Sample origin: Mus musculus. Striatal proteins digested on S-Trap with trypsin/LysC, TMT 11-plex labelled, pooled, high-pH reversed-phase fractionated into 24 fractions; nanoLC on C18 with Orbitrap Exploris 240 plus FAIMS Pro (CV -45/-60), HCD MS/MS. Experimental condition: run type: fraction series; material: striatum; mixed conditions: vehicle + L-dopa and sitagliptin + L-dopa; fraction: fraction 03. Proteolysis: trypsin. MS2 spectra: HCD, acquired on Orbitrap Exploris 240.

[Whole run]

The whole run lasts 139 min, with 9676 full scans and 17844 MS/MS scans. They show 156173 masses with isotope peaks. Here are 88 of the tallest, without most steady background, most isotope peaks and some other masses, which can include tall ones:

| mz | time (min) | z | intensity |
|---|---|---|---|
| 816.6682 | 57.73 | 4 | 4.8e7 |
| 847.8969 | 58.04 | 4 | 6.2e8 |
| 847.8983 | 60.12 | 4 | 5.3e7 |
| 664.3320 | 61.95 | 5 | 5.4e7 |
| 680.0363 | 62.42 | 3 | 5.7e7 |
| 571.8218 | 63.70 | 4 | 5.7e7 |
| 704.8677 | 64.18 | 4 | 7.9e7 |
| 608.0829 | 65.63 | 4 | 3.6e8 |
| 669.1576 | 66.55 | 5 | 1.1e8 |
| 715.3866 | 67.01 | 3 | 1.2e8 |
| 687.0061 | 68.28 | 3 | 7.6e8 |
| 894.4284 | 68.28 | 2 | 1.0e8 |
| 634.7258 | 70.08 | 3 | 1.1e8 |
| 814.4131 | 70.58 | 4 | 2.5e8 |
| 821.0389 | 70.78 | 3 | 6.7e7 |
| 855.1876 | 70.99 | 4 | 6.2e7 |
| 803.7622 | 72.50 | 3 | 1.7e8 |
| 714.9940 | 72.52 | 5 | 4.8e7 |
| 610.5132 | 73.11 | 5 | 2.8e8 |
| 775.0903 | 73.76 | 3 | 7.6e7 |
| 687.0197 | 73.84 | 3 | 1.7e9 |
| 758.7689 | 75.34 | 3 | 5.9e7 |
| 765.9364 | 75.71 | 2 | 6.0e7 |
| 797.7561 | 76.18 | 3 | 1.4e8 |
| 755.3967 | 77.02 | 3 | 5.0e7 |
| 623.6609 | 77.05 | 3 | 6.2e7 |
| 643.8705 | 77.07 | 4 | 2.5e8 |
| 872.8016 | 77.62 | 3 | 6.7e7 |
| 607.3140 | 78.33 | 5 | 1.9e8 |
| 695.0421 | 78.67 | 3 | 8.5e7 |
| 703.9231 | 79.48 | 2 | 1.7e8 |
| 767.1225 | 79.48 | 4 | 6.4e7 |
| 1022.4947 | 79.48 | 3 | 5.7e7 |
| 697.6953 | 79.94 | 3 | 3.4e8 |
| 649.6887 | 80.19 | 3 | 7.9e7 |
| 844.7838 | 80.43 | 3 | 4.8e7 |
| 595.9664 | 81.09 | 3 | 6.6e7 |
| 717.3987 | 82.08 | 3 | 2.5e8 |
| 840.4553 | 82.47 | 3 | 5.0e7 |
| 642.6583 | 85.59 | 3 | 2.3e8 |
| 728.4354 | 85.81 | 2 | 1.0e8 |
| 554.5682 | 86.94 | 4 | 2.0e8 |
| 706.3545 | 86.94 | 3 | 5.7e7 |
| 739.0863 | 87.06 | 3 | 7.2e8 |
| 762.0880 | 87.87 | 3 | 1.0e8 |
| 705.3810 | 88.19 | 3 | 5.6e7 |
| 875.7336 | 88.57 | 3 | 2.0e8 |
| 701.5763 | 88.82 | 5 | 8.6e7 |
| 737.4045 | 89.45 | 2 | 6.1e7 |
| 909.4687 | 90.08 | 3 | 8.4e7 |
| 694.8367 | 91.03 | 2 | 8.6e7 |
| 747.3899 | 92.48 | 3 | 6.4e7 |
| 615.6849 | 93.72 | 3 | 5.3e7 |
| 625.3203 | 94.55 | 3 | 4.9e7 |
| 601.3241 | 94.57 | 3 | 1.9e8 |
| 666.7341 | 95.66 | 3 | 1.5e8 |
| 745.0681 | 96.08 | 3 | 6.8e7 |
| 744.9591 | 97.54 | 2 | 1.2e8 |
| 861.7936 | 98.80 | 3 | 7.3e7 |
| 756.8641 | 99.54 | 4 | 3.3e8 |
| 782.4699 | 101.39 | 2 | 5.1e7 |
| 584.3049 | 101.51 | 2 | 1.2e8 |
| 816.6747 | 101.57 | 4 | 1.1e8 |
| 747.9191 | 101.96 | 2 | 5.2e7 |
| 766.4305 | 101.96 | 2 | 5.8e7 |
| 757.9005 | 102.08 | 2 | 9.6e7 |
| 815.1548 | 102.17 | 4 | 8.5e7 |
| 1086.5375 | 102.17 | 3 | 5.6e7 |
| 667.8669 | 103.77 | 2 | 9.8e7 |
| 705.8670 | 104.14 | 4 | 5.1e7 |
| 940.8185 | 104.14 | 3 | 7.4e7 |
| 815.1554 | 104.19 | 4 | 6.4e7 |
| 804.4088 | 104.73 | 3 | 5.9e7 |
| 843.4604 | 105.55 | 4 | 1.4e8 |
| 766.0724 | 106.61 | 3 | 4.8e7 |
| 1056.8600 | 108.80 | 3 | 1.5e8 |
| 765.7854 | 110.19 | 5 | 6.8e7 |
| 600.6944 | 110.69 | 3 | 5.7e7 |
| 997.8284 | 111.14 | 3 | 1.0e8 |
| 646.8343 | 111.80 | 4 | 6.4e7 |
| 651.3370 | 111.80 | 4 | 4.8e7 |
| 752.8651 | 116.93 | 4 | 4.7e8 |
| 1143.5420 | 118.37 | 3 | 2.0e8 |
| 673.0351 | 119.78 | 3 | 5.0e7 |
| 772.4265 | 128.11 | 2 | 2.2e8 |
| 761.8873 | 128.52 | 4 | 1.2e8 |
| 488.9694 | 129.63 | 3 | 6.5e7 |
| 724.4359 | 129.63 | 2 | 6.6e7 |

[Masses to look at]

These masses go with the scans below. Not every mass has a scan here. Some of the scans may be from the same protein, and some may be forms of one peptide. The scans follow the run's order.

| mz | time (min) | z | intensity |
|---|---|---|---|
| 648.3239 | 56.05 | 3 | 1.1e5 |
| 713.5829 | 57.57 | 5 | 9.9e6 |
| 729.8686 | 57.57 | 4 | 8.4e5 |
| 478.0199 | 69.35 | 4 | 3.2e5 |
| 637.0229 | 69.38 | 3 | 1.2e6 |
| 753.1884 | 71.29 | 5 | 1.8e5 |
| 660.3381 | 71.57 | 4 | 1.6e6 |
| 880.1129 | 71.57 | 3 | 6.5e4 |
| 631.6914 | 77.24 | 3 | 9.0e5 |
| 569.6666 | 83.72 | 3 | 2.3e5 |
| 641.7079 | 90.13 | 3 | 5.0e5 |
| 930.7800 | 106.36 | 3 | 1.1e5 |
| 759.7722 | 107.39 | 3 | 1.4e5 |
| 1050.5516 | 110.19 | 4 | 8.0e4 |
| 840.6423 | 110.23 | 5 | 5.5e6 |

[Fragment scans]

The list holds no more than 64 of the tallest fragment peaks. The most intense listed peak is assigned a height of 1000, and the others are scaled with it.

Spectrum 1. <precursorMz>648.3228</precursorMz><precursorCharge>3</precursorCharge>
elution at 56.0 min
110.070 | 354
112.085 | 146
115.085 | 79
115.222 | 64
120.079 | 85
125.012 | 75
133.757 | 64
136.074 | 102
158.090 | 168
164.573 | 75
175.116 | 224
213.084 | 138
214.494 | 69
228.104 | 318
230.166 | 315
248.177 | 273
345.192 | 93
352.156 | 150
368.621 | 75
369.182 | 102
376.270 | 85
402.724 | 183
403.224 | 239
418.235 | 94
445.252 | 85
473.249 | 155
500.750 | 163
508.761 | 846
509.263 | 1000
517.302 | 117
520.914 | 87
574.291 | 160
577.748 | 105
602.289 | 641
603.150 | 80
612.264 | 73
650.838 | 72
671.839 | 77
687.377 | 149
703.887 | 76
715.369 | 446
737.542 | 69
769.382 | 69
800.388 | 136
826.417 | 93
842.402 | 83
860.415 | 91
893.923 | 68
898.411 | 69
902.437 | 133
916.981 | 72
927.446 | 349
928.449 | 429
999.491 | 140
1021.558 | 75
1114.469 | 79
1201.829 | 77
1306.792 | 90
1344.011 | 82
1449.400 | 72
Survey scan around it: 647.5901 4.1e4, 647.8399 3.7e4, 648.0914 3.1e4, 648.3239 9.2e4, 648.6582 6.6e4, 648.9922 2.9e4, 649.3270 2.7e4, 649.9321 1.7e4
Peak identities: {"y1 +R": 175.116, "y4 +VSG": 418.235, "y5 +V": 517.302, "y7^2 +RM": 402.724, "y9^2 +PD": 508.761, "b1 +[TMT6plex]-D": 345.192, "b3 +GA": 473.249, "b4 +E": 602.289, "b5 +L": 715.369, "b7 +PD": 927.446, "y1-17": 158.090, "y8-17": 902.437, "y9-17": 999.491, "a3": 445.252, "a4": 574.291, "a5": 687.377, "PDR internal": 369.182, "immonium R-17": 112.085, "tag ion": 230.166, "y9^2 M+1": 509.263}
Call: [TMT6plex]-DGAELPDPDRMVVSGR
How sure: 99%
Runners-up: none

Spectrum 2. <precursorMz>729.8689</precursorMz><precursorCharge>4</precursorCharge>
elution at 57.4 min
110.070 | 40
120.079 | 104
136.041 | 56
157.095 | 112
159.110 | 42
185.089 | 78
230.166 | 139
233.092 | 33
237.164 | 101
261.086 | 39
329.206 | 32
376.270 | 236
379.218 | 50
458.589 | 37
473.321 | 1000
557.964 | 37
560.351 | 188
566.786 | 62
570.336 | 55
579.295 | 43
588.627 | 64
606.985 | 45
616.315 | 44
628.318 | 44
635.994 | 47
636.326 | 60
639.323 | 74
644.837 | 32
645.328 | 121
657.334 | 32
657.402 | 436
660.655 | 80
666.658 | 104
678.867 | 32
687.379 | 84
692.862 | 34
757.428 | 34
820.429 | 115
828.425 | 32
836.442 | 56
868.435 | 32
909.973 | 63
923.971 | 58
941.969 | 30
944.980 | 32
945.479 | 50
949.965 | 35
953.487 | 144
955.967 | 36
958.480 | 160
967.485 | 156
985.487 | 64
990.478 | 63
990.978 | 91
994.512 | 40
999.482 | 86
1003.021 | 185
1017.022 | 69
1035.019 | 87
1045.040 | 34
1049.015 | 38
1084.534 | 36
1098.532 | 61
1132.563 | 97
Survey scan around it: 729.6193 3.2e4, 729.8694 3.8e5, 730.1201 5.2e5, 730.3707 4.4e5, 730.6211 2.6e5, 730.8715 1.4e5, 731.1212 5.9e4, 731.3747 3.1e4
Peak identities: no assignments
Call: no peptide assigned

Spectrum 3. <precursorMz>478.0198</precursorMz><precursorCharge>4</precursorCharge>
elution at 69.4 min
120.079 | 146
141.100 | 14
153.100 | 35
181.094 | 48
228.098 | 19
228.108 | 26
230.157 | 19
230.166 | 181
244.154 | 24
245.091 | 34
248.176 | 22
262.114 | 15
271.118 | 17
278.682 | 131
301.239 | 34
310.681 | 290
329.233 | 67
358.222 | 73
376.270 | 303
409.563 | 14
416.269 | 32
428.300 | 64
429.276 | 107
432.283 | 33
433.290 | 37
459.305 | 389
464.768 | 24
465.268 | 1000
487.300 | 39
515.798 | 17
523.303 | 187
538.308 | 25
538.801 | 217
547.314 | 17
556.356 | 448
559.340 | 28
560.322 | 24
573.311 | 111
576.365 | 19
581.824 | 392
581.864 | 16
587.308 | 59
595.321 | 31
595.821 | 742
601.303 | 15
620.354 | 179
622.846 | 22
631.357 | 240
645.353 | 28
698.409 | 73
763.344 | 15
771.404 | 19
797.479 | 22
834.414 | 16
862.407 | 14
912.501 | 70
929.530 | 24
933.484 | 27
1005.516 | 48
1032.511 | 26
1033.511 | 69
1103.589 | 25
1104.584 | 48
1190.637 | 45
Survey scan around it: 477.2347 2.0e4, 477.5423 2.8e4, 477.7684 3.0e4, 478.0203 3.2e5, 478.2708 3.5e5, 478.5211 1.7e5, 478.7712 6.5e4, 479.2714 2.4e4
Peak identities: {"y1 +K[TMT6plex]": 376.270, "y2 +M[Oxidation]": 523.303, "y3 +P": 620.354, "y3^2": 310.681, "b1 +[TMT6plex]-V": 329.233, "b2 +V": 428.300, "b3 +M": 559.340, "b4^2 +R": 358.222, "b6 +VD": 929.530, "b6^2": 465.268, "b7^2 +F": 538.801, "b8 +N": 1190.637, "b8^2": 595.821, "b9^2 +V": 645.353, "y2-64": 459.305, "y3-64": 556.356, "y3-64^2": 278.682, "b4-17": 698.409, "b5-17": 797.479, "b6-17": 912.501, "b8-17^2": 587.308, "a1": 301.239, "PM[Oxidation] internal": 245.091, "FN internal": 262.114, "immonium F": 120.079, "tag ion": 230.166}
Call: [TMT6plex]-VVMRVDFNVPM[Oxidation]K[TMT6plex]
How sure: 99%
Runners-up: none

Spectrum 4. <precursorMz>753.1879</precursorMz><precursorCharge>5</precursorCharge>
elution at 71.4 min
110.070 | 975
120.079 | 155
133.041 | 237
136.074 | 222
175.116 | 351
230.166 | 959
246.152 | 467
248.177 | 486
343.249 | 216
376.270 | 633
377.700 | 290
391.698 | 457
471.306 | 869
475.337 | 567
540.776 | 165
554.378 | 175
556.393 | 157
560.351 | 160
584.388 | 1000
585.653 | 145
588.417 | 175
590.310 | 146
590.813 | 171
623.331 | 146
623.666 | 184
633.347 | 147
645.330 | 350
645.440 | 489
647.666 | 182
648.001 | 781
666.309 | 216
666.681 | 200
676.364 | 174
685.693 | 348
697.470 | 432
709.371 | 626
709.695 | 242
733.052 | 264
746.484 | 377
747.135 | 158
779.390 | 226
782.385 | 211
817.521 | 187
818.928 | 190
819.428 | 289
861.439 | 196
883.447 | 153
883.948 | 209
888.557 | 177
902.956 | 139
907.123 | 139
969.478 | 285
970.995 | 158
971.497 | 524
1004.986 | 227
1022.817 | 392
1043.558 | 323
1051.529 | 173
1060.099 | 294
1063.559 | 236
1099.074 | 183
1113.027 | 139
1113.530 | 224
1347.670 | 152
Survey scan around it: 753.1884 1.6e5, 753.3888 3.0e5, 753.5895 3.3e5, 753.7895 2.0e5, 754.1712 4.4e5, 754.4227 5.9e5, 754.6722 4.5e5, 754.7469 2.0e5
Peak identities: {"y1 +R": 175.116, "y2 +A": 246.152, "y5 +YQE": 666.309, "y6 +L": 779.390, "y8^2 +K[TMT6plex]E": 633.347, "y11^2 +ELE": 818.928, "y12^2 +E": 883.447, "y14^2 +NE": 1004.986, "y16^2 +SE": 1113.027, "y17^3 +K[TMT6plex]": 861.439, "y18^3 +H": 907.123, "b1 +[TMT6plex]-L": 343.249, "b2 +Q": 471.306, "b3 +L": 584.388, "b4 +L": 697.470, "b7 +C[Carbamidomethyl]GE": 1043.558, "b8^2 +H": 590.813, "b12^3": 623.331, "a3": 556.393, "immonium H": 110.070, "immonium C(cam)": 133.041, "immonium Y": 136.074, "tag ion": 230.166, "b12^3 M+1": 623.666, "y11^2 M+1": 819.428, "y12^2 M+1": 883.948, "y16^2 M+1": 1113.530}
Call: [TMT6plex]-LQLLC[Carbamidomethyl]GEHK[TMT6plex]SENEEELEK[TMT6plex]ELYQEAR
How sure: 99%
Runners-up: none

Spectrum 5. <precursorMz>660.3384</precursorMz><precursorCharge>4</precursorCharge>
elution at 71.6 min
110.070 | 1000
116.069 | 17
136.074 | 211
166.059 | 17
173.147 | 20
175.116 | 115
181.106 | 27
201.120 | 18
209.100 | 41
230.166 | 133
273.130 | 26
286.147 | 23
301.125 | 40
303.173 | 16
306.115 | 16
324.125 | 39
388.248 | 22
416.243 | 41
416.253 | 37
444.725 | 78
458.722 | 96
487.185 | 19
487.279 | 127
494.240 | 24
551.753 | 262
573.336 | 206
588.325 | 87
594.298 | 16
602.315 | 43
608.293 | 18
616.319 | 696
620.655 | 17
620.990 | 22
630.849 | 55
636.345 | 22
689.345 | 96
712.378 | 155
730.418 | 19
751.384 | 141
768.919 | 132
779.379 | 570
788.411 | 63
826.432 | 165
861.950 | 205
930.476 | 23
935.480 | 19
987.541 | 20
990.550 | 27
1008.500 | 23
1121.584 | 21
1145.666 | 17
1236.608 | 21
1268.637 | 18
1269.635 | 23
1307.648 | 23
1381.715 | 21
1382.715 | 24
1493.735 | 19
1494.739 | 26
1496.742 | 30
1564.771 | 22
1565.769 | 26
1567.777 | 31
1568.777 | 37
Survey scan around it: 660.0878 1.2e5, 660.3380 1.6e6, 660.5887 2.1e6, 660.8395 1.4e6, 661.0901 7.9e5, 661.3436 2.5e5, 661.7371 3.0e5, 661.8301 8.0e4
Peak identities: {"y1 +R": 175.116, "y2 +Q": 303.173, "y3 +L": 416.253, "y5 +GE": 602.315, "y6 +S": 689.345, "y7 +V": 788.411, "y8 +K[TMT6plex]": 1145.666, "y8^2": 573.336, "y9^2 +D": 630.849, "y10^2 +Y": 712.378, "y11^2 +I": 768.919, "y12^2 +D": 826.432, "y13^2 +A": 861.950, "y14^2 +H": 930.476, "y14^3": 620.655, "b1 +[TMT6plex]-W": 416.243, "b2 +A": 487.279, "b3 +E": 616.319, "b4 +Y": 779.379, "b5^2 +H": 458.722, "b6^2 +A": 494.240, "b7^2 +D": 551.753, "b8^2 +I": 608.293, "y2-17": 286.147, "a1": 388.248, "a3": 588.325, "a4": 751.384, "HA-28 internal": 181.106, "HA internal": 209.100, "YH-28 internal": 273.130, "YH internal": 301.125, "HAD internal": 324.125, "YHAD internal": 487.185, "YDK[TMT6plex] internal": 636.345, "immonium H": 110.070, "immonium Y": 136.074, "tag ion": 230.166, "y14^3 M+1": 620.990}
Call: [TMT6plex]-WAEYHADIYDK[TMT6plex]VSGELQR
How sure: 99%
Runners-up: none

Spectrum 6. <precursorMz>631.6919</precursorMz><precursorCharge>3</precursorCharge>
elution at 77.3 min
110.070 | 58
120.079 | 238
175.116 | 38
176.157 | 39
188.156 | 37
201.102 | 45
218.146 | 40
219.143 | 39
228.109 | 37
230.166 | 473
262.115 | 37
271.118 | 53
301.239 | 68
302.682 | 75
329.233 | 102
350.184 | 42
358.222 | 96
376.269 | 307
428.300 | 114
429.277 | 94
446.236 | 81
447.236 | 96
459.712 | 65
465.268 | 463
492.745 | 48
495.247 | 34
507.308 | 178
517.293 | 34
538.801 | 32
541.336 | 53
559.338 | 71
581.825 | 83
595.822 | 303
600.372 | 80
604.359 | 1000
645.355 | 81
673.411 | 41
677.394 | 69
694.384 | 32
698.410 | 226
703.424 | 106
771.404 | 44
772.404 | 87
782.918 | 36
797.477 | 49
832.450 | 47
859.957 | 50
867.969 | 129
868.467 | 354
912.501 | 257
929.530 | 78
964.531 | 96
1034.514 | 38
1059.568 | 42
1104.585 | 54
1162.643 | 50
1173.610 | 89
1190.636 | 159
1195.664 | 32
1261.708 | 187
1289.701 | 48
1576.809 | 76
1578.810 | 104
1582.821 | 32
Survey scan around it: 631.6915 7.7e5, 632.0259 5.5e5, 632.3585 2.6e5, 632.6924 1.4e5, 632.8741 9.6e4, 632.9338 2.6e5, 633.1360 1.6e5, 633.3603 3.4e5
Relative to scan 3, this peptide measures about 16.00 Da lighter. Shared peaks include scan 3's b4^2, b6, b6^2, b7^2, b8, b8^2, b9^2 and y1. Moved by the same mass, divided by the ion's charge: scan 3's y2 to 507.308, y3 to 604.359, y3^2 to 302.682.
Peak identities: {"y1 +K[TMT6plex]": 376.269, "y2 +M": 507.308, "y3 +P": 604.359, "y3^2": 302.682, "y4 +V": 703.424, "y6 +FN": 964.531, "y11^2": 782.918, "b1 +[TMT6plex]-V": 329.233, "b2 +V": 428.300, "b3 +M": 559.338, "b4^2 +R": 358.222, "b6 +VD": 929.530, "b6^2": 465.268, "b7^2 +F": 538.801, "b8 +N": 1190.636, "b8^2": 595.822, "b9 +V": 1289.701, "b9^2": 645.355, "b4-17": 698.410, "b5-17": 797.477, "b6-17": 912.501, "b7-17": 1059.568, "b8-17": 1173.610, "a1": 301.239, "a8": 1162.643, "a9": 1261.708, "FN internal": 262.115, "immonium F": 120.079, "tag ion": 230.166}
Call: [TMT6plex]-VVMRVDFNVPMK[TMT6plex]
How sure: 99%
Runners-up: none

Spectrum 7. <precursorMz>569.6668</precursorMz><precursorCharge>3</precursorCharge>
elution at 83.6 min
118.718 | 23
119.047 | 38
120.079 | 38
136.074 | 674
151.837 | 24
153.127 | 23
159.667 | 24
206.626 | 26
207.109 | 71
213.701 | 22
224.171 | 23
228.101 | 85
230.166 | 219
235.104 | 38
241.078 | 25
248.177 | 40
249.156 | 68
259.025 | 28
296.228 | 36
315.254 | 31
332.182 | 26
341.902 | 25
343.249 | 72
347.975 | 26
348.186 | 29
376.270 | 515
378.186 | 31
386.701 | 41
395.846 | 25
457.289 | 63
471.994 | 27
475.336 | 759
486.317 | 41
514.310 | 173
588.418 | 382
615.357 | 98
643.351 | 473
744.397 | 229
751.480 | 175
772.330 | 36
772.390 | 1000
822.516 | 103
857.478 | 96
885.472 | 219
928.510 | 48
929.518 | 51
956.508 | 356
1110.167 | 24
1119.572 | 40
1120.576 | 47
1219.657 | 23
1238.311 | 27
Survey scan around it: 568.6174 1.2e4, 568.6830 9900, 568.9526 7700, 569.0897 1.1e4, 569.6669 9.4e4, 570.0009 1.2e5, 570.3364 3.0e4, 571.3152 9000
Peak identities: {"y1 +K[TMT6plex]": 376.270, "y2 +V": 475.336, "y3 +L": 588.418, "y4 +Y": 751.480, "y5 +A": 822.516, "b1 +[TMT6plex]-I": 343.249, "b3 +GN": 514.310, "b4 +E": 643.351, "b5 +E": 772.390, "b6 +I": 885.472, "b7 +A": 956.508, "b8 +Y": 1119.572, "a1": 315.254, "a3": 486.317, "a4": 615.357, "a5": 744.397, "a6": 857.478, "a7": 928.510, "AY-28 internal": 207.109, "AY internal": 235.104, "IAY internal": 348.186, "immonium Y": 136.074, "tag ion": 230.166, "a7 M+1": 929.518, "b8 M+1": 1120.576}
Call: [TMT6plex]-IGNEEIAYLVK[TMT6plex]
How sure: 98%
Runners-up: none

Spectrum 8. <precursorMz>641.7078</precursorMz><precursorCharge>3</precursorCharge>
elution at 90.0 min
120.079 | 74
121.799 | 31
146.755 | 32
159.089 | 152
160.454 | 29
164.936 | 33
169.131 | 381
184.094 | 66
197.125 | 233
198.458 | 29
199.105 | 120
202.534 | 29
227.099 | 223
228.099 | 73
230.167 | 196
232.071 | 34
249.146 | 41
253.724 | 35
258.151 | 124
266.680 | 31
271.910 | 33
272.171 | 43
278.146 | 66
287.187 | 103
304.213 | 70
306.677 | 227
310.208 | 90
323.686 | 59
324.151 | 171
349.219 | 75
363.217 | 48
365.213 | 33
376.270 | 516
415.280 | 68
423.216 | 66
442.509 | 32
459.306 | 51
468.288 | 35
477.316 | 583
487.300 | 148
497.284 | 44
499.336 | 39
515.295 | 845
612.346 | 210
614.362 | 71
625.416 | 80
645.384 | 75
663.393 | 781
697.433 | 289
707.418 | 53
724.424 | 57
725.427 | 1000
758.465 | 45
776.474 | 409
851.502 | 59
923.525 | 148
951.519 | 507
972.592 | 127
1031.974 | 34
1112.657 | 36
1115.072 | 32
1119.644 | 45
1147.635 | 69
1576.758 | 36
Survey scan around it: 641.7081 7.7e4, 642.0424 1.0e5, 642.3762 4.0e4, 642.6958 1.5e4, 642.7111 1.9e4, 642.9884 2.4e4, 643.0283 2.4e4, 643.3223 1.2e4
Peak identities: {"y1 +K[TMT6plex]": 376.270, "y2 +T": 477.316, "y3 +W": 663.393, "y4 +L": 776.474, "y6 +PV": 972.592, "b1 +[TMT6plex]-G": 287.187, "b2 +K[Succinyl]": 515.295, "b2^2": 258.151, "b3 +P": 612.346, "b3^2": 306.677, "b4 +L": 725.427, "b4^2": 363.217, "b6 +PE": 951.519, "b8 +PV": 1147.635, "y2-18": 459.306, "y3-18": 645.384, "y3-17^2": 323.686, "y4-18": 758.465, "b2-18": 497.284, "b2-18^2": 249.146, "b4-18": 707.418, "a2": 487.300, "a4": 697.433, "a6": 923.525, "a8": 1119.644, "PV-28 internal": 169.131, "PV internal": 197.125, "PE-28 internal": 199.105, "PE internal": 227.099, "PVL internal": 310.208, "PEP internal": 324.151, "PEPV internal": 423.216, "immonium W": 159.089, "tag ion": 230.167}
Call: [TMT6plex]-GK[Succinyl]PLPEPVLWTK[TMT6plex]
How sure: 90%
Runners-up: none

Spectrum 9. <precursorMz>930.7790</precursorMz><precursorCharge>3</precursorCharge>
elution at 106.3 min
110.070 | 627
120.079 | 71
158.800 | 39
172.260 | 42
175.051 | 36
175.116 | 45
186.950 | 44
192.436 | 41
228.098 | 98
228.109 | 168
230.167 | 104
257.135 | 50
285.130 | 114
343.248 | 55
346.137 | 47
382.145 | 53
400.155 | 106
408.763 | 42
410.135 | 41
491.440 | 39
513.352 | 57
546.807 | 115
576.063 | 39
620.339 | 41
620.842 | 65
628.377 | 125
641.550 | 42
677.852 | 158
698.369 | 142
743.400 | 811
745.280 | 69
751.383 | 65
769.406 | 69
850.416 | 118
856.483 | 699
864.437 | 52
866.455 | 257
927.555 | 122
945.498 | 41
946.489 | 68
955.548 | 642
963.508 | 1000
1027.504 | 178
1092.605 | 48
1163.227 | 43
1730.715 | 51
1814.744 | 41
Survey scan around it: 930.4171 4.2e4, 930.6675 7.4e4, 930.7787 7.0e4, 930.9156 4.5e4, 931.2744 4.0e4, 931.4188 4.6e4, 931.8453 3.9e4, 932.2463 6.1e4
Peak identities: {"y1 +R": 175.116, "y9": 1027.504, "b1 +[TMT6plex]-L": 343.248, "b3 +GI": 513.352, "b4 +D": 628.377, "b5 +D": 743.400, "b6 +L": 856.483, "b7 +V": 955.548, "b8 +H": 1092.605, "b8^2": 546.807, "b9^2 +F": 620.339, "b10^2 +D": 677.852, "b11^2 +F": 751.383, "y6-64": 698.369, "y7-64": 769.406, "y8-64": 866.455, "y9-64": 963.508, "a7": 927.555, "HF-28 internal": 257.135, "HF internal": 285.130, "HFD internal": 400.155, "immonium H": 110.070, "immonium F": 120.079, "tag ion": 230.167}
Call: [TMT6plex]-LGIDDLVHFDFM[Oxidation]DPPAPETLM[Oxidation]R
How sure: 99%
Runners-up: none

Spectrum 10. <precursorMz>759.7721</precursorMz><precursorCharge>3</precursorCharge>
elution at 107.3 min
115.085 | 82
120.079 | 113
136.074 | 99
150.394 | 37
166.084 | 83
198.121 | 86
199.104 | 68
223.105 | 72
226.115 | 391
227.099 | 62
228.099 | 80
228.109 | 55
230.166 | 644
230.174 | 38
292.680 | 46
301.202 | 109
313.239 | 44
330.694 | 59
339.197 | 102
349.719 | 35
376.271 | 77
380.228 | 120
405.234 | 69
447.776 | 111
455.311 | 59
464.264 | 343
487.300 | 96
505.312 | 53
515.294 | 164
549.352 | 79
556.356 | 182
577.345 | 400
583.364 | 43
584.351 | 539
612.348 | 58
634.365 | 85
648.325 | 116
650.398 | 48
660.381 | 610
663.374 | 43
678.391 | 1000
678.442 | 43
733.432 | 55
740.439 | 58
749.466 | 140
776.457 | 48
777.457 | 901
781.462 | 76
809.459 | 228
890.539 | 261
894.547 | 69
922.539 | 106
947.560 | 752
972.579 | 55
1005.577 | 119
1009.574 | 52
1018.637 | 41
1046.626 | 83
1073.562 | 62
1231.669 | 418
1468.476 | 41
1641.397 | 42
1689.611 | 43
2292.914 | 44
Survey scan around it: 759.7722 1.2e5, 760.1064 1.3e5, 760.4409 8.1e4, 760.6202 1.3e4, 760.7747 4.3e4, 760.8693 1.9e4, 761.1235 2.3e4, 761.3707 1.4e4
Peak identities: {"y1 +F": 166.084, "y2 +G": 223.105, "y6": 648.325, "y7 +K[TMT6plex]": 1005.577, "y9 +PE": 1231.669, "b1 +[TMT6plex]-A": 301.202, "b2 +Y": 464.264, "b3 +L": 577.345, "b4 +T": 678.391, "b5 +V": 777.457, "b6 +L": 890.539, "b7 +G": 947.560, "b8 +V": 1046.626, "b4-18": 660.381, "a3": 549.352, "a4": 650.398, "a5": 749.466, "a8": 1018.637, "PQ-28 internal": 198.121, "PE-28 internal": 199.104, "PQ internal": 226.115, "PE internal": 227.099, "PQI internal": 339.197, "K[TMT6plex]P internal": 455.311, "EK[TMT6plex] internal": 487.300, "K[TMT6plex]PQ internal": 583.364, "PEK[TMT6plex] internal": 584.351, "PEK[TMT6plex]PQ internal": 809.459, "PEK[TMT6plex]PQI internal": 922.539, "immonium F": 120.079, "immonium Y": 136.074, "tag ion": 230.166}
Call: [TMT6plex]-AYLTVLGVPEK[TMT6plex]PQISGF
How sure: 99%
Runners-up: none

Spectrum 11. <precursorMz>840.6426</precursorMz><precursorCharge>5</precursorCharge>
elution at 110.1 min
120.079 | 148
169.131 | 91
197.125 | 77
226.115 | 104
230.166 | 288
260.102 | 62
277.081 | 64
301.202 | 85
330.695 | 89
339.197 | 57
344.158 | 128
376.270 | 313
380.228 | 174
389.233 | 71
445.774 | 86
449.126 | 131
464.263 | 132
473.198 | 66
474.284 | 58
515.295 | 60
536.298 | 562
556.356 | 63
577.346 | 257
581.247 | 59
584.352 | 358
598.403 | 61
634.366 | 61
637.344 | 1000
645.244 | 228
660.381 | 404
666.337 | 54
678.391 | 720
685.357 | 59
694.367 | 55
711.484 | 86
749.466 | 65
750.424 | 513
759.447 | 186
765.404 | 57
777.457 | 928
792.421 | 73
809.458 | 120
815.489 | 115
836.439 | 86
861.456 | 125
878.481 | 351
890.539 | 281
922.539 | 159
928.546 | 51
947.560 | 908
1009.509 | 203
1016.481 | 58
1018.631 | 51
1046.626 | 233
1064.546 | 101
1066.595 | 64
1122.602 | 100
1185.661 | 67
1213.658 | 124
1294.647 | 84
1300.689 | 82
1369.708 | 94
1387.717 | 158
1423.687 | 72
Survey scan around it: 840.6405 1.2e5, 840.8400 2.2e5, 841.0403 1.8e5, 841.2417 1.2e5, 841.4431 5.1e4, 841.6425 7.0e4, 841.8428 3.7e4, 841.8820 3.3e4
Compared with scan 10, the neutral mass is about 1921.88 Da heavier. Shared peaks include that scan's b1, b2, b3, b4, b5, b6, b7 and b8.
Peak identities: {"y1 +K[TMT6plex]": 376.270, "y2 +C[Carbamidomethyl]": 536.298, "y3 +T": 637.344, "y4 +L": 750.424, "y5 +Q": 878.481, "y7 +LM": 1122.602, "y9 +GD": 1294.647, "y10 +E": 1423.687, "b1 +[TMT6plex]-A": 301.202, "b2 +Y": 464.263, "b3 +L": 577.346, "b4 +T": 678.391, "b5 +V": 777.457, "b6 +L": 890.539, "b7 +G": 947.560, "b8 +V": 1046.626, "b11^2 +PEK[TMT6plex]": 815.489, "y5-17": 861.456, "b4-18": 660.381, "b5-18": 759.447, "a5": 749.466, "a8": 1018.631, "VP-28 internal": 169.131, "VP internal": 197.125, "PQ internal": 226.115, "MQ internal": 260.102, "M[Oxidation]E internal": 277.081, "PQI internal": 339.197, "PVM[Oxidation] internal": 344.158, "M[Oxidation]EGD internal": 449.126, "PVM[Oxidation]E internal": 473.198, "PEK[TMT6plex] internal": 584.352, "PVM[Oxidation]EGD internal": 645.244, "PEK[TMT6plex]PQ internal": 809.458, "PEK[TMT6plex]PQI internal": 922.539, "immonium F": 120.079, "tag ion": 230.166}
Call: [TMT6plex]-AYLTVLGVPEK[TMT6plex]PQISGFSSPVM[Oxidation]EGDLMQLTC[Carbamidomethyl]K[TMT6plex]
How sure: 99%
Runners-up: none

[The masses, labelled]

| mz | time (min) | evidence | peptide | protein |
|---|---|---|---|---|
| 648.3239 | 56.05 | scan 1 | [TMT6plex]-DGAELPDPDRMVVSGR | Cadm2 |
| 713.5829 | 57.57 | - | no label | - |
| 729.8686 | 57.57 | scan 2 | no label | - |
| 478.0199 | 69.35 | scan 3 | [TMT6plex]-VVMRVDFNVPM[Oxidation]K[TMT6plex] | Pgk1 |
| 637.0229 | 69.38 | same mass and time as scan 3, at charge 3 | [TMT6plex]-VVMRVDFNVPM[Oxidation]K[TMT6plex] | Pgk1 |
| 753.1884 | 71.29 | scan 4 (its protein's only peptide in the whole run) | [TMT6plex]-LQLLC[Carbamidomethyl]GEHK[TMT6plex]SENEEELEK[TMT6plex]ELYQEAR | Mtx1 (rests on one peptide) |
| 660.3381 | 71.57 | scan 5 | [TMT6plex]-WAEYHADIYDK[TMT6plex]VSGELQR | Phpt1 |
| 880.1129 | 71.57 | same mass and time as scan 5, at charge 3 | [TMT6plex]-WAEYHADIYDK[TMT6plex]VSGELQR | Phpt1 |
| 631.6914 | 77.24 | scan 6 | [TMT6plex]-VVMRVDFNVPMK[TMT6plex] | Pgk1 |
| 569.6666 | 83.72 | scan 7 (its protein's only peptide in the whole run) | [TMT6plex]-IGNEEIAYLVK[TMT6plex] | Rfc4 (rests on one peptide) |
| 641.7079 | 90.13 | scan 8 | [TMT6plex]-GK[Succinyl]PLPEPVLWTK[TMT6plex] | Cadm2 |
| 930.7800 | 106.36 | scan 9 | [TMT6plex]-LGIDDLVHFDFM[Oxidation]DPPAPETLM[Oxidation]R | Dhx15 |
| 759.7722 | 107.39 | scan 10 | [TMT6plex]-AYLTVLGVPEK[TMT6plex]PQISGF | Cadm2 |
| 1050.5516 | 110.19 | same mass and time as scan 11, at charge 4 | [TMT6plex]-AYLTVLGVPEK[TMT6plex]PQISGFSSPVM[Oxidation]EGDLMQLTC[Carbamidomethyl]K[TMT6plex] | Cadm2 |
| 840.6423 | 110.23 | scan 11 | [TMT6plex]-AYLTVLGVPEK[TMT6plex]PQISGFSSPVM[Oxidation]EGDLMQLTC[Carbamidomethyl]K[TMT6plex] | Cadm2 |

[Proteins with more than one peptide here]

- Scans 1, 8, 10 and 11: 4 peptides of Cell adhesion molecule 2 (Cadm2, Q8BLQ9). These scans cover residues 116-147 and 252-279 of its 435 residues.